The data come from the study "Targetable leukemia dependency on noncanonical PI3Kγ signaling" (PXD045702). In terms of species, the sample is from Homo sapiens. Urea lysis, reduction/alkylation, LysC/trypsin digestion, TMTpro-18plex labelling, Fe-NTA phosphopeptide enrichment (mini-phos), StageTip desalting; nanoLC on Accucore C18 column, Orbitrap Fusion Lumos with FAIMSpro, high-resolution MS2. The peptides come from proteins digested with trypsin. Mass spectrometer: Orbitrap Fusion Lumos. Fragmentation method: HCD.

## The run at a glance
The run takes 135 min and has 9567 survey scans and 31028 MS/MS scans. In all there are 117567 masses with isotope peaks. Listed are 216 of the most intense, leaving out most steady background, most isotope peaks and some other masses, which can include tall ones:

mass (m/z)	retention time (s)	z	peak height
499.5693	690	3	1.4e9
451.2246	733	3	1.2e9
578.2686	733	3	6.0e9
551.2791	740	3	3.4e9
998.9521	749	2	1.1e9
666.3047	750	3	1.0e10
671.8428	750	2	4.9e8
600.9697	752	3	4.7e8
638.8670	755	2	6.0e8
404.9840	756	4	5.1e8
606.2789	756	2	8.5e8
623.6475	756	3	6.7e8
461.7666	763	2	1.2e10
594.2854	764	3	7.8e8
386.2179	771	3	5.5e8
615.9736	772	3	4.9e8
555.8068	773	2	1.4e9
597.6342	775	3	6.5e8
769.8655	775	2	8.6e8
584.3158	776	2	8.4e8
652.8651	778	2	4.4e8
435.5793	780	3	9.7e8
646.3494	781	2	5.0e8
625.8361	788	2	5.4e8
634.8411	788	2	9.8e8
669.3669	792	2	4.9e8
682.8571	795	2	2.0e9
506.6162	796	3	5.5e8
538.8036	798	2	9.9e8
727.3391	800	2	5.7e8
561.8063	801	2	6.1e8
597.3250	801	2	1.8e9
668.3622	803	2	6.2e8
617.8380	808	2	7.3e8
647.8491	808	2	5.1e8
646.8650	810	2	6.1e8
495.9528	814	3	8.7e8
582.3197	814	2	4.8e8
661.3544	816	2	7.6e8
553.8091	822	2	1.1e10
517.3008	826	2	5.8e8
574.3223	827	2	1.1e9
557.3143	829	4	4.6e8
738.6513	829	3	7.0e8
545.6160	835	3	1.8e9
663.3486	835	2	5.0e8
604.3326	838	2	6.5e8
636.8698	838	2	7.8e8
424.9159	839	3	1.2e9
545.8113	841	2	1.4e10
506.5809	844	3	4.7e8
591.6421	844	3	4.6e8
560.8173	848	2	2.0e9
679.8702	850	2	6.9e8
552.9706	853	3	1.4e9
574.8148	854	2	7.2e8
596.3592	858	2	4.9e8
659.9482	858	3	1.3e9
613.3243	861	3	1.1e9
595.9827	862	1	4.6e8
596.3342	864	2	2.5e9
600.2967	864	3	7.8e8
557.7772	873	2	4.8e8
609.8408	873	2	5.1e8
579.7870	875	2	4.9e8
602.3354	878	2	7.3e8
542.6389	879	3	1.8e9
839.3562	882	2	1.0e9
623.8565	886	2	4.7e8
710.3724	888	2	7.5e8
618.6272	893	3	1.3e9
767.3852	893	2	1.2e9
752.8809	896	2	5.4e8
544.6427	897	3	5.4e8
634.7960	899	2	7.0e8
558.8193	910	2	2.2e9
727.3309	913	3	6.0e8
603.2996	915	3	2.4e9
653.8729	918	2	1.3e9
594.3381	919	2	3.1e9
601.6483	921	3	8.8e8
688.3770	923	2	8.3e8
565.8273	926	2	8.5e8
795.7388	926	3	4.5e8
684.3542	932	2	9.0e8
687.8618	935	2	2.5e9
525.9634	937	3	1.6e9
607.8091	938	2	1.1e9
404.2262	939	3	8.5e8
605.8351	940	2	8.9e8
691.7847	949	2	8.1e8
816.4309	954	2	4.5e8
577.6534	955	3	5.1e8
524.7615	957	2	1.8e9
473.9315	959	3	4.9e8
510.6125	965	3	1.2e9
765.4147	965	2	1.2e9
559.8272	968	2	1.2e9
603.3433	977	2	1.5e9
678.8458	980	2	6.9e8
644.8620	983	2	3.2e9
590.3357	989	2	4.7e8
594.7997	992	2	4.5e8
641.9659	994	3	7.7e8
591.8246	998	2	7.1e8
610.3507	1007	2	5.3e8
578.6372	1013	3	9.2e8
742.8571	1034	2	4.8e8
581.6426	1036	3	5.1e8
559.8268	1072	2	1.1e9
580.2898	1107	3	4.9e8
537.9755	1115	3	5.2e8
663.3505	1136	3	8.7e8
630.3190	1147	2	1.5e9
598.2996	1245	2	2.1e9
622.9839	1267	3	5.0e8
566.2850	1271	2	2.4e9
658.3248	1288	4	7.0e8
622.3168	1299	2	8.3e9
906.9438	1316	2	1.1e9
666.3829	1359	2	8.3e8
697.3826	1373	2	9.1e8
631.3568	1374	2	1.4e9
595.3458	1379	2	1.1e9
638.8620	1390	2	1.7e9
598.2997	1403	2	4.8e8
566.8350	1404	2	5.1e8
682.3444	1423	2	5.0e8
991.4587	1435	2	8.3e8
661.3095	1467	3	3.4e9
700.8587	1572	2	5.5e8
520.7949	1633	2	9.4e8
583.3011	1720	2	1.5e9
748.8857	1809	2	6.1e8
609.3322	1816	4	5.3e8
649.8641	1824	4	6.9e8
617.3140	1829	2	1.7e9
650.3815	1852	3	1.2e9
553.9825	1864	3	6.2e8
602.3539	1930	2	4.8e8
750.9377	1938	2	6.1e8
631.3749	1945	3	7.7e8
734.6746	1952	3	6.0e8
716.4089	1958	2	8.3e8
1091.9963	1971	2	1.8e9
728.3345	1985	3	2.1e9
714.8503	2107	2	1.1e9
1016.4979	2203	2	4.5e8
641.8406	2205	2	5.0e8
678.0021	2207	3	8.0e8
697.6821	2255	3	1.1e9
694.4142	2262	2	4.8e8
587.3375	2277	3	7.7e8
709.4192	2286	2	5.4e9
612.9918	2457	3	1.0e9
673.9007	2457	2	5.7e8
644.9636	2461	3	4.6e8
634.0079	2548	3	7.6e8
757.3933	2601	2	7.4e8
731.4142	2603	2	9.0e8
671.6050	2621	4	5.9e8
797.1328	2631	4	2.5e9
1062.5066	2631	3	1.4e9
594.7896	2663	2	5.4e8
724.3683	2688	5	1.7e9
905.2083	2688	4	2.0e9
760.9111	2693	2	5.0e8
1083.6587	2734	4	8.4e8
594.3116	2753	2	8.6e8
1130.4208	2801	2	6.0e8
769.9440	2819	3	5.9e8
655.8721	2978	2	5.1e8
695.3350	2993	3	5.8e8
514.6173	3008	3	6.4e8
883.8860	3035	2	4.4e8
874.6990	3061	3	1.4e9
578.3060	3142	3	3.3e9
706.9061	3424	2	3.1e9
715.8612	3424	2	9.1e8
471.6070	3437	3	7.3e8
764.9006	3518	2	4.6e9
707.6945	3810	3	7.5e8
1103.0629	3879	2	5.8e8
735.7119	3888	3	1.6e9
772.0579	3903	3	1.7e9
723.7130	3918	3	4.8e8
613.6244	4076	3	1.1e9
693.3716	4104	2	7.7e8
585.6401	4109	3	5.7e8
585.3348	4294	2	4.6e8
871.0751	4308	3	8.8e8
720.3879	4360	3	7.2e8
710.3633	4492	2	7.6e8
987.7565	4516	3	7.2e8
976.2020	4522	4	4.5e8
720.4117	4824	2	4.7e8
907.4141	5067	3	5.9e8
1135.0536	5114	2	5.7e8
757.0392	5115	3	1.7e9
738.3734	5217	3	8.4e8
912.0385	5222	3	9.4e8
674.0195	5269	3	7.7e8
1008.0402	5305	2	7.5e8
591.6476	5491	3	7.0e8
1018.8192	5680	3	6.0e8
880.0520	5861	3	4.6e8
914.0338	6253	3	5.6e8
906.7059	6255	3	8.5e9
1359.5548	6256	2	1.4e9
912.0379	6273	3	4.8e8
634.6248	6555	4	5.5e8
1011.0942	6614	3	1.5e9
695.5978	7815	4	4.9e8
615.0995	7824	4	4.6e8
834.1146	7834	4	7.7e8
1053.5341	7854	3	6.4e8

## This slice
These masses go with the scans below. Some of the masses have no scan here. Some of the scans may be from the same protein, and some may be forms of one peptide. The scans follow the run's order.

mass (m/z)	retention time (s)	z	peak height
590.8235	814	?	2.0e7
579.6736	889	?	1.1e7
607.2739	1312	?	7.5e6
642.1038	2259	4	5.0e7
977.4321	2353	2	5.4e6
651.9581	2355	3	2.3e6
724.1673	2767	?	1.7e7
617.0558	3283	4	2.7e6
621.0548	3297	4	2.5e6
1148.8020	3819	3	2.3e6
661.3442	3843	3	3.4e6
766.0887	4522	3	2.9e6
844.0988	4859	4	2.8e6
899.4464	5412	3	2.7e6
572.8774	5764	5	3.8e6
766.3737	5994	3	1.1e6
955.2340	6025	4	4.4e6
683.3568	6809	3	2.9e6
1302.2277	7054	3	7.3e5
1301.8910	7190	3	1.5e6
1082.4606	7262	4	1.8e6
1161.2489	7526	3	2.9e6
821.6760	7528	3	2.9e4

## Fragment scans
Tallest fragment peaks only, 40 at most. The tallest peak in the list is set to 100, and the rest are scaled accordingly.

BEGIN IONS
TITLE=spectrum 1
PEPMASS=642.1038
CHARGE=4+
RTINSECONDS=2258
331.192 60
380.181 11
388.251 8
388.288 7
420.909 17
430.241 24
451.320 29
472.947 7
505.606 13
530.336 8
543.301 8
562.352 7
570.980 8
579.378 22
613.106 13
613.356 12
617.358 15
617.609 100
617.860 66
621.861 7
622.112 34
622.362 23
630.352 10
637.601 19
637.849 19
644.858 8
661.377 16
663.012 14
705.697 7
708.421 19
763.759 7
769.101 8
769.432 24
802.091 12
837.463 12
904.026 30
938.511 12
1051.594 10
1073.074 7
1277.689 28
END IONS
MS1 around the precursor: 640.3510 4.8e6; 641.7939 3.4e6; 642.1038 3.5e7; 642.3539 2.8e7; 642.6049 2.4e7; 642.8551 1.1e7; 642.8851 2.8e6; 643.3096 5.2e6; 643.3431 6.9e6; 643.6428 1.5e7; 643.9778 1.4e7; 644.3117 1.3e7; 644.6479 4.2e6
Sequence: [+304.2071]-RMS[+79.9663]PK[+304.2071]PELTEEQK[+304.2071]
Chance of being right: 99%
Peak assignments: {"331.192": "b3-H3PO4++", "380.181": "b3++", "430.241": "b5+++", "451.320": "y1", "505.606": "b7+++", "543.301": "b8+++", "562.352": "y2-NH3", "579.378": "y2", "617.609": "parent-H3PO4++++", "617.860": "parent-H3PO4++++ isotope", "637.601": "parent-H2O++++", "637.849": "parent-NH3++++", "644.858": "b5++", "661.377": "b3-H3PO4", "663.012": "b11+++", "705.697": "b12+++", "708.421": "y3", "837.463": "y4", "904.026": "y10++", "938.511": "y5", "1051.594": "y6", "1277.689": "y8"}

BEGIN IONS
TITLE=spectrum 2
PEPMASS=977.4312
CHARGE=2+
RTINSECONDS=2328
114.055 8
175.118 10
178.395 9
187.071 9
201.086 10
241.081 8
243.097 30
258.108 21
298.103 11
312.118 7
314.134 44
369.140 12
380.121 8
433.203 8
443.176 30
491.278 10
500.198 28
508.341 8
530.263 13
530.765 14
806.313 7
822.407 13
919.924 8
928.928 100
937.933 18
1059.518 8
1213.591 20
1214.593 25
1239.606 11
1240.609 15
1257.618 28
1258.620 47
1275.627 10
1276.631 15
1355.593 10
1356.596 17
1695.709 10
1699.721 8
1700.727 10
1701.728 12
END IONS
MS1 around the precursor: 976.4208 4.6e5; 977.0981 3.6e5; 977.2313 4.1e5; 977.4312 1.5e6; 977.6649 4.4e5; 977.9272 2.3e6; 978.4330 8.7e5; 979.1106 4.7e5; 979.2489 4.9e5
Sequence: [+42.0106]-AEAEGVPTT[+79.9663]PGPASGSTFR
Chance of being right: 95%
Peak assignments: {"114.055": "b1", "175.118": "y1", "243.097": "b2", "258.108": "int AEG", "314.134": "b3", "380.121": "int PTT[+79.9663]", "443.176": "b4", "500.198": "b5", "530.263": "y11-H3PO4++", "530.765": "y11-H3PO4++ isotope", "822.407": "y8", "1059.518": "y11-H3PO4", "1257.618": "y13-H3PO4", "1355.593": "y13"}

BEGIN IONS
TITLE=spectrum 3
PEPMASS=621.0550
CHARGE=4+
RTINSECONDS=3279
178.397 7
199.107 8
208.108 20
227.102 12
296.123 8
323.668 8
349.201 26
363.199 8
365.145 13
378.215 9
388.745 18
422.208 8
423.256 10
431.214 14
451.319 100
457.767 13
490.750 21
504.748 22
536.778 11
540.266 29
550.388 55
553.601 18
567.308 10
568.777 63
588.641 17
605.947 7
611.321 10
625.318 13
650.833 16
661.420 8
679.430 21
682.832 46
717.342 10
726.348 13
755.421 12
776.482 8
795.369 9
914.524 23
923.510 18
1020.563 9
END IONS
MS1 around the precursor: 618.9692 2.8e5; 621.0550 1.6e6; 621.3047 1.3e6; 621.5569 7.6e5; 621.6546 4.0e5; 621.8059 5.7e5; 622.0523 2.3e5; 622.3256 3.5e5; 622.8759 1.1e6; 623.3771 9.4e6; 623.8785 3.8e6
Sequence: [+304.2071]-M[+15.9949]HGGTGFAGIDSSS[+79.9663]PEVK[+304.2071]
Chance of being right: 95%
Peak assignments: {"199.107": "int PE-CO", "227.102": "int PE", "323.668": "b3++", "388.745": "y4++", "422.208": "b6-H2O++", "423.256": "y5-H3PO4++", "431.214": "b6++", "451.319": "y1", "504.748": "b7++", "540.266": "b8++", "550.388": "y2", "568.777": "b9++", "625.318": "b10++", "661.420": "y3-H2O", "679.430": "y3", "682.832": "b11++", "717.342": "b12-H2O++", "726.348": "b12++", "776.482": "y4"}

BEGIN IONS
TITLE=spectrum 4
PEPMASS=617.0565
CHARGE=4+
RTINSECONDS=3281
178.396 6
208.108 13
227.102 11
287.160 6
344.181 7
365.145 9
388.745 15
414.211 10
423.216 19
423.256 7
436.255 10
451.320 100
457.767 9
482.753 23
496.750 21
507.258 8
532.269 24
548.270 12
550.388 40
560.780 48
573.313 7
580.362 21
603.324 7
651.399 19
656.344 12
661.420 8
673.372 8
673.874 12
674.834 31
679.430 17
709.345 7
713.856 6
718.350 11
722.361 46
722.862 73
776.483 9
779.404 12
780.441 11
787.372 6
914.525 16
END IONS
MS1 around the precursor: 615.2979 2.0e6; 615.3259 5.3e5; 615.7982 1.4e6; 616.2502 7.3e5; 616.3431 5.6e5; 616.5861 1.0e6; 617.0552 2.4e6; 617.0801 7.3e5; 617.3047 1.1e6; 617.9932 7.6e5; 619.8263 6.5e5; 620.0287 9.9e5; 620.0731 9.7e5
Against scan 3, the neutral mass is about 15.99 Da lighter. Shared peaks include that scan's y1, y2, y3, y4 and y4++. Shifted by that mass, divided by the ion's charge: that scan's b6++ to 423.216, b7++ to 496.750, b8++ to 532.269, b9++ to 560.780, b11++ to 674.834.
Sequence: [+304.2071]-MHGGTGFAGIDSSS[+79.9663]PEVK[+304.2071]
Chance of being right: 90%
Peak assignments: {"227.102": "int PE", "287.160": "b2++", "344.181": "b4++", "388.745": "y4++", "414.211": "b6-H2O++", "423.216": "b6++", "423.256": "y5-H3PO4++", "436.255": "b1", "451.320": "y1", "496.750": "b7++", "532.269": "b8++", "550.388": "y2", "560.780": "b9++", "573.313": "b2", "661.420": "y3-H2O", "674.834": "b11++", "679.430": "y3", "709.345": "b12-H2O++", "718.350": "b12++", "776.483": "y4"}

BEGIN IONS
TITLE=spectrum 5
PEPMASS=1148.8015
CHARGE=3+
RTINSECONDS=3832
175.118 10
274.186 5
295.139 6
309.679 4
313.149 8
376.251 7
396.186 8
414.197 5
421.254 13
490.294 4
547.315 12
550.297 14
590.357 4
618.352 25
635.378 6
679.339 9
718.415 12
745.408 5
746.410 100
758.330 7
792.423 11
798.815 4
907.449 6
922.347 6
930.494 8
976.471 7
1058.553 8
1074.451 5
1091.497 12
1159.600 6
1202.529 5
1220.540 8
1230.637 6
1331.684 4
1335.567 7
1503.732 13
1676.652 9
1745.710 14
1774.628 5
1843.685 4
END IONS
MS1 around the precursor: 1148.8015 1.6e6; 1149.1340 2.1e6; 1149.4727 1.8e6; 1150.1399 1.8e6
Sequence: [+304.2071]-AGGGAQPSQTATGDPS[+79.9663]DEDEDS[+79.9663]DLEEFVR
Chance of being right: 99%
Peak assignments: {"175.118": "y1", "274.186": "y2", "295.139": "int QPS-H2O", "313.149": "int QPS", "376.251": "b1", "414.197": "int PSQT", "421.254": "y3", "490.294": "b3", "547.315": "b4", "550.297": "y4", "590.357": "a5", "618.352": "b5", "679.339": "y5", "718.415": "a6", "746.410": "b6", "792.423": "y6", "907.449": "y7", "922.347": "y15-H3PO4++", "930.494": "b8", "976.471": "y8-H3PO4", "1058.553": "b9", "1074.451": "y8", "1091.497": "y9-H3PO4", "1159.600": "b10", "1220.540": "y10-H3PO4", "1230.637": "b11", "1331.684": "b12", "1335.567": "y11-H3PO4", "1503.732": "b14", "1843.685": "y15-H3PO4"}

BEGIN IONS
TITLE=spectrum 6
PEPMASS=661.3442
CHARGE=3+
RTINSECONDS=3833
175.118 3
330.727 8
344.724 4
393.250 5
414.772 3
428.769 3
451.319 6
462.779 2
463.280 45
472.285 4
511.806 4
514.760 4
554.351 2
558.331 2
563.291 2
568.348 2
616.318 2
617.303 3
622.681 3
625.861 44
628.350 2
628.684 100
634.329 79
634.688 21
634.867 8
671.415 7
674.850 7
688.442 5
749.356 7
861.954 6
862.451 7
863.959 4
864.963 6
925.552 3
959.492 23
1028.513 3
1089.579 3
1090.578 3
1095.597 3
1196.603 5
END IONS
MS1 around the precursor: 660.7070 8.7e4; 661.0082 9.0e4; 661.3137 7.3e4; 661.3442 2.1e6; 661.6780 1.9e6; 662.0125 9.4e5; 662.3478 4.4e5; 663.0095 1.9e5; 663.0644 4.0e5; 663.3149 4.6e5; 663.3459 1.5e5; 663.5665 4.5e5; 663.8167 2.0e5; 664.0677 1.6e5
Sequence: [+304.2071]-RGGIPAS[+79.9663]PIDPFQSR
Chance of being right: 99%
Peak assignments: {"175.118": "y1", "344.724": "b4++", "393.250": "b5++", "428.769": "b6++", "463.280": "b7-H3PO4++", "511.806": "b8-H3PO4++", "514.760": "y9-H3PO4++", "558.331": "b3-NH3", "568.348": "b9-H3PO4++", "616.318": "y5-H2O", "617.303": "y5-NH3", "625.861": "b10-H3PO4++", "628.684": "parent-H3PO4+++", "634.329": "y5", "671.415": "b4-NH3", "674.850": "b10++", "688.442": "b4", "749.356": "y6", "925.552": "b7-H3PO4", "959.492": "y8", "1028.513": "y9-H3PO4", "1196.603": "y11-H3PO4"}

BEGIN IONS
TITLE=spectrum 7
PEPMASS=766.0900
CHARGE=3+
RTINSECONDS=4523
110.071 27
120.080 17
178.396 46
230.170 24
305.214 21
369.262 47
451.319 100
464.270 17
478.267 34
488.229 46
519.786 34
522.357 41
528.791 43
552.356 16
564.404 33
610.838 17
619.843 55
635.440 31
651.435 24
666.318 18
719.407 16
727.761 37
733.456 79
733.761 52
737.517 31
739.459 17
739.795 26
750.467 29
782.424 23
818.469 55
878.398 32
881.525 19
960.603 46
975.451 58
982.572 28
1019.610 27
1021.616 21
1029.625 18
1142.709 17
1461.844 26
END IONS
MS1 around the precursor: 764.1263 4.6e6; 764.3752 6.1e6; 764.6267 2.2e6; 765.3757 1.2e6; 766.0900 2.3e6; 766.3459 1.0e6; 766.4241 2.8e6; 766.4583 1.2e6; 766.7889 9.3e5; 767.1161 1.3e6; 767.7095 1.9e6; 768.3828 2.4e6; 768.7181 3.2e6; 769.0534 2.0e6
Sequence: [+304.2071]-SIQGQHTIS[+79.9663]PLDLAK[+304.2071]
Chance of being right: 99%
Peak assignments: {"110.071": "imm H", "305.214": "tag ion", "451.319": "y1", "478.267": "b6++", "519.786": "b7-H2O++", "522.357": "y2", "528.791": "b7++", "619.843": "b9-H3PO4++", "635.440": "y3", "750.467": "y4", "782.424": "b12-H3PO4++", "818.469": "b5", "960.603": "y6", "1029.625": "y7-H3PO4", "1142.709": "y8-H3PO4"}

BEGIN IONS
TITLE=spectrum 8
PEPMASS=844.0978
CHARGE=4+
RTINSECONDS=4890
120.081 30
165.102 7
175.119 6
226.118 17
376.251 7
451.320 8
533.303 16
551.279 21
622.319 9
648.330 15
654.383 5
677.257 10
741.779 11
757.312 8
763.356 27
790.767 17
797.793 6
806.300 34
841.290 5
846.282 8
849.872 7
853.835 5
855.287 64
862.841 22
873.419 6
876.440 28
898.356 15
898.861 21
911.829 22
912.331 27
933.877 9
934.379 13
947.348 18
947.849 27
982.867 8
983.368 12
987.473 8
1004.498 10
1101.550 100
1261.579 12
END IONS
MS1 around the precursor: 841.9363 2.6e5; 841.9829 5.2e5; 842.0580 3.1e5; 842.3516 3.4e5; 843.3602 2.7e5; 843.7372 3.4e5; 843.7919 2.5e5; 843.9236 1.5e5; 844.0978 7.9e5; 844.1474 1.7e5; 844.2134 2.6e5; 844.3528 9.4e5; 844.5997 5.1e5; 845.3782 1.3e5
Sequence: [+304.2071]-AMDNHS[+79.9663]DS[+79.9663]EEELAAFC[+57.0215]PQLDDSTVAR picked at isotope +1
Chance of being right: 99%
Peak assignments: {"120.081": "imm F", "175.119": "y1", "226.118": "int PQ", "376.251": "b1", "533.303": "y5", "551.279": "y10++", "622.319": "b3", "648.330": "y6", "677.257": "b9-H3PO4++", "741.779": "b10-H3PO4++", "763.356": "y7", "790.767": "b10++", "806.300": "b11-H3PO4++", "846.282": "b11-H2O++", "855.287": "b11++", "862.841": "b12-H3PO4++", "873.419": "b5", "876.440": "y8", "898.356": "b13-H3PO4++", "898.861": "b13-H3PO4++ isotope", "911.829": "b12++", "912.331": "b12++ isotope", "933.877": "b14-H3PO4++", "934.379": "b14-H3PO4++ isotope", "947.348": "b13++", "947.849": "b13++ isotope", "982.867": "b14++", "983.368": "b14++ isotope", "987.473": "y9-NH3", "1004.498": "y9", "1101.550": "y10", "1261.579": "y11"}

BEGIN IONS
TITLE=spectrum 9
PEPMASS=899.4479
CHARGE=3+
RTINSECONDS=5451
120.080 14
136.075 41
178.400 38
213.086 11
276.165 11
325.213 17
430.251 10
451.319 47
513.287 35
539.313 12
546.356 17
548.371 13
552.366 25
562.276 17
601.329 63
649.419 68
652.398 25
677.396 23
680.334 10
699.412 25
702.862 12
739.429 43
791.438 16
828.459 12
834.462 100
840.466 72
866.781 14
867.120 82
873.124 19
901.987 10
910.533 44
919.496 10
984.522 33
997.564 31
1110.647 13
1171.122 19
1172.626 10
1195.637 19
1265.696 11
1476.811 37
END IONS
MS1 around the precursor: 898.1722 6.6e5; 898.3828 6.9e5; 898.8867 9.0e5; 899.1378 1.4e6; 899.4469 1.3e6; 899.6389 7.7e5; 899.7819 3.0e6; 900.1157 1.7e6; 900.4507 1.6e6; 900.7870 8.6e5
Sequence: [+304.2071]-QLMNQS[+79.9663]QNEELSPLVPVETR
Chance of being right: 90%
Peak assignments: {"276.165": "y2", "546.356": "b2", "601.329": "y5", "677.396": "b3", "791.438": "b4", "866.781": "parent-H3PO4+++", "910.533": "y8", "919.496": "b5", "997.564": "y9", "1110.647": "y10"}

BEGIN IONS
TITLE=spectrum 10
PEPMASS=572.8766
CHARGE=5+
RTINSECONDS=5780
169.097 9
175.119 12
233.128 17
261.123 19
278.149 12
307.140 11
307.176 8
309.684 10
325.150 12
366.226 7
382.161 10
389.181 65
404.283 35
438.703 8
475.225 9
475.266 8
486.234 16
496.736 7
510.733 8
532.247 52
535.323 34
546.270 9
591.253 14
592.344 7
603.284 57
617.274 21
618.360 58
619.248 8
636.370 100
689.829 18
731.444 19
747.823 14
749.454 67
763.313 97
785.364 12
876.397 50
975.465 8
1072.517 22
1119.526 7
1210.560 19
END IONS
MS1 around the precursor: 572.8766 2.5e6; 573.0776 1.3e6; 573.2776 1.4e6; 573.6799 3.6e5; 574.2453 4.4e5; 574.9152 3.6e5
Sequence: [+304.2071]-VMTIPYQPMPASS[+79.9663]PVIC[+57.0215]AGGQDR picked at isotope +1
Chance of being right: 80%
Close rivals: [+304.2071]-VMTIPYQPMPAS[+79.9663]SPVIC[+57.0215]AGGQDR picked at isotope +1, probability 20%
Too few site-determining ions to place the modification firmly.
Peak assignments (top candidate): {"169.097": "int PA", "175.119": "y1", "233.128": "int PY-CO", "261.123": "int PY", "382.161": "y7++", "389.181": "int PYQ", "404.283": "b1", "438.703": "y8++", "475.225": "y4", "486.234": "int PYQP", "532.247": "y5", "535.323": "b2", "603.284": "y6", "617.274": "int PYQPM", "618.360": "b3-H2O", "619.248": "int PASS[+79.9663]PV", "636.370": "b3", "731.444": "b4-H2O", "747.823": "y14++", "749.454": "b4", "763.313": "y7", "876.397": "y8", "975.465": "y9", "1072.517": "y10"}

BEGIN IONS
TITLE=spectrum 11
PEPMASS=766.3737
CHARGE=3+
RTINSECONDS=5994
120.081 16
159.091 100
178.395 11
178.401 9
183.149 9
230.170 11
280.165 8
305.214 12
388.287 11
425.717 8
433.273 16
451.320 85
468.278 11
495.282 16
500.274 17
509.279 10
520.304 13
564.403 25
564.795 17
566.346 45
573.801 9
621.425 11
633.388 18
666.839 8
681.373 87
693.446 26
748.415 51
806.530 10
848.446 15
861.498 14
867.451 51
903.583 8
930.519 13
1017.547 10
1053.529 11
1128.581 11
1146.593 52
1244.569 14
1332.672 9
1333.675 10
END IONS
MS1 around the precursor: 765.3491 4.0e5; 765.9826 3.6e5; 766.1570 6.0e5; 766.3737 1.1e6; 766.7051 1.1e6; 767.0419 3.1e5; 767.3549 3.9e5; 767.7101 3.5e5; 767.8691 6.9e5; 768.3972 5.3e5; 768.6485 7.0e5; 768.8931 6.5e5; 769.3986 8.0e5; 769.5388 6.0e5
Sequence: [+304.2071]-QSLDLS[+79.9663]SEWWDDK[+304.2071]
Chance of being right: 80%
Close rivals: [+304.2071]-QSLDLSS[+79.9663]EWWDDK[+304.2071], probability 20%
Too few site-determining ions to place the modification firmly.
Peak assignments (top candidate): {"159.091": "imm W", "305.214": "tag ion", "425.717": "y4-NH3++", "433.273": "b1", "451.320": "y1", "520.304": "b2", "566.346": "y2", "633.388": "b3", "681.373": "y3", "748.415": "b4", "861.498": "b5", "867.451": "y4", "930.519": "b6-H3PO4", "1017.547": "b7-H3PO4", "1053.529": "y5", "1146.593": "b8-H3PO4", "1244.569": "b8", "1332.672": "b9-H3PO4", "1333.675": "b9-H3PO4 isotope"}

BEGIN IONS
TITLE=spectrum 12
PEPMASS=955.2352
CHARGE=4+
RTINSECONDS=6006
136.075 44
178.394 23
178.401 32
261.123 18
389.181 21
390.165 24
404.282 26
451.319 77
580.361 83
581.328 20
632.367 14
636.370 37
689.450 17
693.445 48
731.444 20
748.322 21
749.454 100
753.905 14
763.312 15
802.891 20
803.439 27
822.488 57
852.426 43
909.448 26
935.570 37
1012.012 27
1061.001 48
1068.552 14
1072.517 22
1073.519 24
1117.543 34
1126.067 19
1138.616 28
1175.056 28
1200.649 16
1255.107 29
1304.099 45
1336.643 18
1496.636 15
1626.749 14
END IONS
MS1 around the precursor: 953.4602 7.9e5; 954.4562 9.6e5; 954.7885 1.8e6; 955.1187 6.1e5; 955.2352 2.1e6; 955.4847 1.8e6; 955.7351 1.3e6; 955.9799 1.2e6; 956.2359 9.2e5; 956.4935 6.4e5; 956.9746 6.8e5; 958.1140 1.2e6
Sequence: [+304.2071]-VENK[+304.2071]S[+79.9663]NEDVNSSELDEEYLIELEK[+304.2071]
Chance of being right: 99%
Peak assignments: {"136.075": "imm Y", "404.282": "b1", "451.319": "y1", "580.361": "y2", "693.445": "y3", "753.905": "b8-H3PO4++", "802.891": "b8++", "803.439": "b9-H3PO4++", "822.488": "y4", "852.426": "b9++", "909.448": "b10++", "935.570": "y5", "1012.012": "b13-H3PO4++", "1061.001": "b13++", "1068.552": "b14-H3PO4++", "1117.543": "b14++", "1126.067": "b15-H3PO4++", "1175.056": "b15++", "1255.107": "b17-H3PO4++", "1304.099": "b17++", "1336.643": "b18-H3PO4++"}

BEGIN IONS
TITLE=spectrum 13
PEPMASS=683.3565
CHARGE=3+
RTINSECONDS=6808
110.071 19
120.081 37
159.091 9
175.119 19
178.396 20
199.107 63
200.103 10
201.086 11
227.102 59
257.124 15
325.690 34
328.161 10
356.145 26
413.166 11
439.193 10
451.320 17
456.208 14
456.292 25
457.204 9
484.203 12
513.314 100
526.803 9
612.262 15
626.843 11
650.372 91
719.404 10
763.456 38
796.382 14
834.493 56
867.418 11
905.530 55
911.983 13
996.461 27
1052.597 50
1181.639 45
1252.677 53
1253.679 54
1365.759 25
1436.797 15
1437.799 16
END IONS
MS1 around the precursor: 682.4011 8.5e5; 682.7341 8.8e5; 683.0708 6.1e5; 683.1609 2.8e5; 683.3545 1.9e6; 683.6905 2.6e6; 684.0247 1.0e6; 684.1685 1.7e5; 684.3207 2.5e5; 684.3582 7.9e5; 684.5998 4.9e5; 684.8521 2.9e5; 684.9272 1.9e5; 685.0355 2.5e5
Sequence: unidentified

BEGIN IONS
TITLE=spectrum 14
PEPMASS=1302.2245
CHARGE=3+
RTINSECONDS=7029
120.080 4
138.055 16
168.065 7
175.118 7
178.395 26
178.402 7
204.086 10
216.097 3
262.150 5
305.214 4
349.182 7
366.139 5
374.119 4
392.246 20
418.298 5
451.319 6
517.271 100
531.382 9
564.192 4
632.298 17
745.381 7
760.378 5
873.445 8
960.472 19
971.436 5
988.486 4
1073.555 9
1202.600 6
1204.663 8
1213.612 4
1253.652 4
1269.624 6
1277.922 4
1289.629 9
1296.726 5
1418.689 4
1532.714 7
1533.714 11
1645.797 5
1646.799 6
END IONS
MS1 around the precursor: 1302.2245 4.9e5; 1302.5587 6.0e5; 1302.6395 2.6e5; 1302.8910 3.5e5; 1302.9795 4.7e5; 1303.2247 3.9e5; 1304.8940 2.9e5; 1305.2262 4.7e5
Sequence: [+304.2071]-SPSS[+79.9663]DLDT[+79.9663]DAEGDDFELLDQSELSQLDPASSR picked at isotope +1
Chance of being right: 55%
Close rivals: [+304.2071]-SPS[+79.9663]SDLDT[+79.9663]DAEGDDFELLDQSELSQLDPASSR picked at isotope +1, probability 40%
Too few site-determining ions to place the modification firmly.
Peak assignments (top candidate): {"120.080": "imm F", "175.118": "y1", "216.097": "int QS", "262.150": "y2", "305.214": "tag ion", "349.182": "y3", "392.246": "b1", "517.271": "y5", "632.298": "y6", "745.381": "y7", "760.378": "b5-H3PO4", "873.445": "y8", "960.472": "y9", "971.436": "b6", "988.486": "b7-H3PO4", "1073.555": "y10", "1202.600": "y11", "1289.629": "y12", "1532.714": "y14", "1533.714": "y14 isotope", "1645.797": "y15", "1646.799": "y15 isotope"}

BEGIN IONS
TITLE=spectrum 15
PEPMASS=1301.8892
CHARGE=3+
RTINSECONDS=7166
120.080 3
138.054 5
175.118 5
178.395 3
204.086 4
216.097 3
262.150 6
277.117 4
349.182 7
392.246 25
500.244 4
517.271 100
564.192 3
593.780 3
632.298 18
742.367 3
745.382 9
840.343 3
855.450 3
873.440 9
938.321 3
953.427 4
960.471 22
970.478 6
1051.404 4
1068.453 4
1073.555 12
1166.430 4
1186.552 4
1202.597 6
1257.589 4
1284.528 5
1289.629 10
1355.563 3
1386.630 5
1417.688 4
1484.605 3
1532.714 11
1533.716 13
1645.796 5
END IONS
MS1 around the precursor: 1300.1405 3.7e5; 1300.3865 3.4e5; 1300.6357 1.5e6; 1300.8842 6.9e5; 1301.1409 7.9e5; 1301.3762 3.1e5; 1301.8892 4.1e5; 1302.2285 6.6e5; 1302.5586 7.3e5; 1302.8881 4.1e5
Sequence: [+304.2071]-SPS[+79.9663]S[+79.9663]DLDTDAEGDDFELLDQSELSQLDPASSR
Chance of being right: 90%
Peak assignments: {"120.080": "imm F", "175.118": "y1", "216.097": "int QS", "262.150": "y2", "277.117": "int FE", "349.182": "y3", "392.246": "b1", "500.244": "y5-NH3", "517.271": "y5", "632.298": "y6", "745.382": "y7", "840.343": "b5-H3PO4", "873.440": "y8", "938.321": "b5", "953.427": "b6-H3PO4", "960.471": "y9", "1051.404": "b6", "1068.453": "b7-H3PO4", "1073.555": "y10", "1166.430": "b7", "1202.597": "y11", "1284.528": "b9-H3PO4", "1289.629": "y12", "1355.563": "b10-H3PO4", "1417.688": "y13", "1484.605": "b11-H3PO4", "1532.714": "y14", "1533.716": "y14 isotope", "1645.796": "y15"}

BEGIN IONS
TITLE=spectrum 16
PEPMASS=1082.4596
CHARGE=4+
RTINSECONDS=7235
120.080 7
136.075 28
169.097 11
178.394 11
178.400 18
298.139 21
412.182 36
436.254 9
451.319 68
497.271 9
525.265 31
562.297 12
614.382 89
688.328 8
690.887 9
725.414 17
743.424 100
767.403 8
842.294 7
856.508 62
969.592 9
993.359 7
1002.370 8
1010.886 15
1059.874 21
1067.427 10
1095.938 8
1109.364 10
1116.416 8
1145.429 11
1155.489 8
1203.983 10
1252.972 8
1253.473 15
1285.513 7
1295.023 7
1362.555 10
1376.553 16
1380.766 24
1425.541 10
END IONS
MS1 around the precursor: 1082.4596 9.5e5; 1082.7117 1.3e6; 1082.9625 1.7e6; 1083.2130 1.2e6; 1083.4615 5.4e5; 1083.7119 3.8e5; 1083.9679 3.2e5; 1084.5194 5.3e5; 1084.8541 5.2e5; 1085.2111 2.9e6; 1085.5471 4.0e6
Sequence: [+304.2071]-MGS[+79.9663]GDS[+79.9663]SRSC[+57.0215]ETS[+79.9663]SQDLGFSYYPAENLIEYK[+304.2071]
Chance of being right: 15%
Close rivals: [+304.2071]-MGS[+79.9663]GDS[+79.9663]SRSC[+57.0215]ETSS[+79.9663]QDLGFSYYPAENLIEYK[+304.2071], probability 10%; [+304.2071]-MGS[+79.9663]GDS[+79.9663]SRS[+79.9663]C[+57.0215]ETSSQDLGFSYYPAENLIEYK[+304.2071], probability 10%; [+304.2071]-MGS[+79.9663]GDS[+79.9663]S[+79.9663]RSC[+57.0215]ETSSQDLGFSYYPAENLIEYK[+304.2071], probability 10%
Too few site-determining ions to place the modification firmly.
Peak assignments (top candidate): {"120.080": "imm F", "136.075": "imm Y", "169.097": "int PA", "298.139": "int PAE", "412.182": "int PAEN", "436.254": "b1", "451.319": "y1", "525.265": "int PAENL", "562.297": "b3-H3PO4", "614.382": "y2", "690.887": "y9++", "725.414": "y3-H2O", "743.424": "y3", "856.508": "y4", "969.592": "y5", "1002.370": "b15-H3PO4++", "1059.874": "b16-H3PO4++", "1116.416": "b17-H3PO4++", "1380.766": "y9"}

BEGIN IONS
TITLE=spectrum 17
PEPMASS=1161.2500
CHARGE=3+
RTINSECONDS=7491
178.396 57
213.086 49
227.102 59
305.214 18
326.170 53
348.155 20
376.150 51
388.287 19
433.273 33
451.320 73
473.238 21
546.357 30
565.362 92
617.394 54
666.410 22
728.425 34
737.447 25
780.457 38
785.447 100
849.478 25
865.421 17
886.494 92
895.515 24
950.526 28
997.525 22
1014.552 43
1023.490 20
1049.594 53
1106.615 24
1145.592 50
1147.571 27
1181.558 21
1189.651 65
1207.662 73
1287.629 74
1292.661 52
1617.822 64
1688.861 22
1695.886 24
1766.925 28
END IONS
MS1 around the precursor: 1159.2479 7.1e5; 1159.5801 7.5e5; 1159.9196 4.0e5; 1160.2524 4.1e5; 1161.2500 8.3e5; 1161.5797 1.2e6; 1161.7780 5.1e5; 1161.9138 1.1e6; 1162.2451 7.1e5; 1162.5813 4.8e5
Sequence: [+304.2071]-QLAYS[+79.9663]TVGTPDYIAPEVFMQTGYNK[+304.2071]
Chance of being right: 90%
Close rivals: [+304.2071]-QLAYST[+79.9663]VGTPDYIAPEVFMQTGYNK[+304.2071], probability 5%
Too few site-determining ions to place the modification firmly.
Peak assignments (top candidate): {"213.086": "int PD", "227.102": "int PE", "305.214": "tag ion", "326.170": "int PEV", "376.150": "int PDY", "433.273": "b1", "451.320": "y1", "473.238": "int PEVF", "546.357": "b2", "565.362": "y2", "617.394": "b3", "728.425": "y3", "780.457": "b4", "785.447": "y4", "849.478": "b5-H3PO4", "886.494": "y5", "950.526": "b6-H3PO4", "997.525": "y6-NH3", "1014.552": "y6", "1049.594": "b7-H3PO4", "1106.615": "b8-H3PO4", "1145.592": "y7", "1147.571": "b7", "1207.662": "b9-H3PO4", "1287.629": "b9-H2O", "1292.661": "y8", "1617.822": "y11", "1688.861": "y12", "1695.886": "b13-H3PO4", "1766.925": "b14-H3PO4"}

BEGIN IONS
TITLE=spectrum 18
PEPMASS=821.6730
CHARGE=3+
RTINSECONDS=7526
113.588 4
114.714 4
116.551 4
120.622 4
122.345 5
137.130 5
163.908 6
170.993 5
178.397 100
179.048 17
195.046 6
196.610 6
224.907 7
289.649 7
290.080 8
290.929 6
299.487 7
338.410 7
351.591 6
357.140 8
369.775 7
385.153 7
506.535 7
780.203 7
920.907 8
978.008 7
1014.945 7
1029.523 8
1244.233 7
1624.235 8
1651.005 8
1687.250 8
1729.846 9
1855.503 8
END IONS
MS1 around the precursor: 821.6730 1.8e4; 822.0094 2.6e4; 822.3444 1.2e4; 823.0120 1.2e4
Sequence: none found

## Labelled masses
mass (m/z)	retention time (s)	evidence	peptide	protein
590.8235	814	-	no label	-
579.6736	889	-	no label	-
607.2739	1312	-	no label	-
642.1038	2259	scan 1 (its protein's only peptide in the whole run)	[+304.2071]-RMS[+79.9663]PK[+304.2071]PELTEEQK[+304.2071]	CETN2 (rests on one peptide)
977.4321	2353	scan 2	[+42.0106]-AEAEGVPTT[+79.9663]PGPASGSTFR	RETREG3
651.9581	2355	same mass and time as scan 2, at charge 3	[+42.0106]-AEAEGVPTT[+79.9663]PGPASGSTFR	RETREG3
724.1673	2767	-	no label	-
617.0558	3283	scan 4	[+304.2071]-MHGGTGFAGIDSSS[+79.9663]PEVK[+304.2071]	PCBP1
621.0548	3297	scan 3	[+304.2071]-M[+15.9949]HGGTGFAGIDSSS[+79.9663]PEVK[+304.2071]	PCBP1
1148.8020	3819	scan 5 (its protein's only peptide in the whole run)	[+304.2071]-AGGGAQPSQTATGDPS[+79.9663]DEDEDS[+79.9663]DLEEFVR	UVSSA (rests on one peptide)
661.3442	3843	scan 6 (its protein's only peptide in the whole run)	[+304.2071]-RGGIPAS[+79.9663]PIDPFQSR	TRIM47 (rests on one peptide)
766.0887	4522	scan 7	[+304.2071]-SIQGQHTIS[+79.9663]PLDLAK[+304.2071]	PCBP1
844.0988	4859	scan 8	[+304.2071]-AMDNHS[+79.9663]DS[+79.9663]EEELAAFC[+57.0215]PQLDDSTVAR picked at isotope +1	RETREG3
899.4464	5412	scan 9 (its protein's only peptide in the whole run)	[+304.2071]-QLMNQS[+79.9663]QNEELSPLVPVETR	CEP97 (rests on one peptide)
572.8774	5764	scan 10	[+304.2071]-VMTIPYQPMPASS[+79.9663]PVIC[+57.0215]AGGQDR picked at isotope +1 (site uncertain)	PCBP1
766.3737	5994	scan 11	[+304.2071]-QSLDLS[+79.9663]SEWWDDK[+304.2071] (site uncertain)	BRMS1
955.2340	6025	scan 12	[+304.2071]-VENK[+304.2071]S[+79.9663]NEDVNSSELDEEYLIELEK[+304.2071]	TTC1
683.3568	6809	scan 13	no label	-
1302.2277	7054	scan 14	[+304.2071]-SPSS[+79.9663]DLDT[+79.9663]DAEGDDFELLDQSELSQLDPASSR picked at isotope +1 (site uncertain)	RETREG3
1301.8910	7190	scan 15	[+304.2071]-SPS[+79.9663]S[+79.9663]DLDTDAEGDDFELLDQSELSQLDPASSR	RETREG3
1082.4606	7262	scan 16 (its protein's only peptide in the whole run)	[+304.2071]-MGS[+79.9663]GDS[+79.9663]SRSC[+57.0215]ETS[+79.9663]SQDLGFSYYPAENLIEYK[+304.2071] (only a guess)	PHF10, if the peptide is right (rests on one peptide)
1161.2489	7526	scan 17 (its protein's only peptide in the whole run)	[+304.2071]-QLAYS[+79.9663]TVGTPDYIAPEVFMQTGYNK[+304.2071] (site uncertain)	STK38L (rests on one peptide)
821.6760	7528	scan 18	no label	-

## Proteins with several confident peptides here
- Scans 2, 8, 14 and 15: 3 peptides of Reticulophagy regulator 3 (RETREG3, Q86VR2). These scans cover residues 2-20, 253-278 and 433-464 of its 466 residues.
- Scans 3, 4, 7 and 10: 3 peptides of Poly(rC)-binding protein 1 (PCBP1, Q15365). These scans cover residues 178-200, 223-237 and 251-268 of its 356 residues.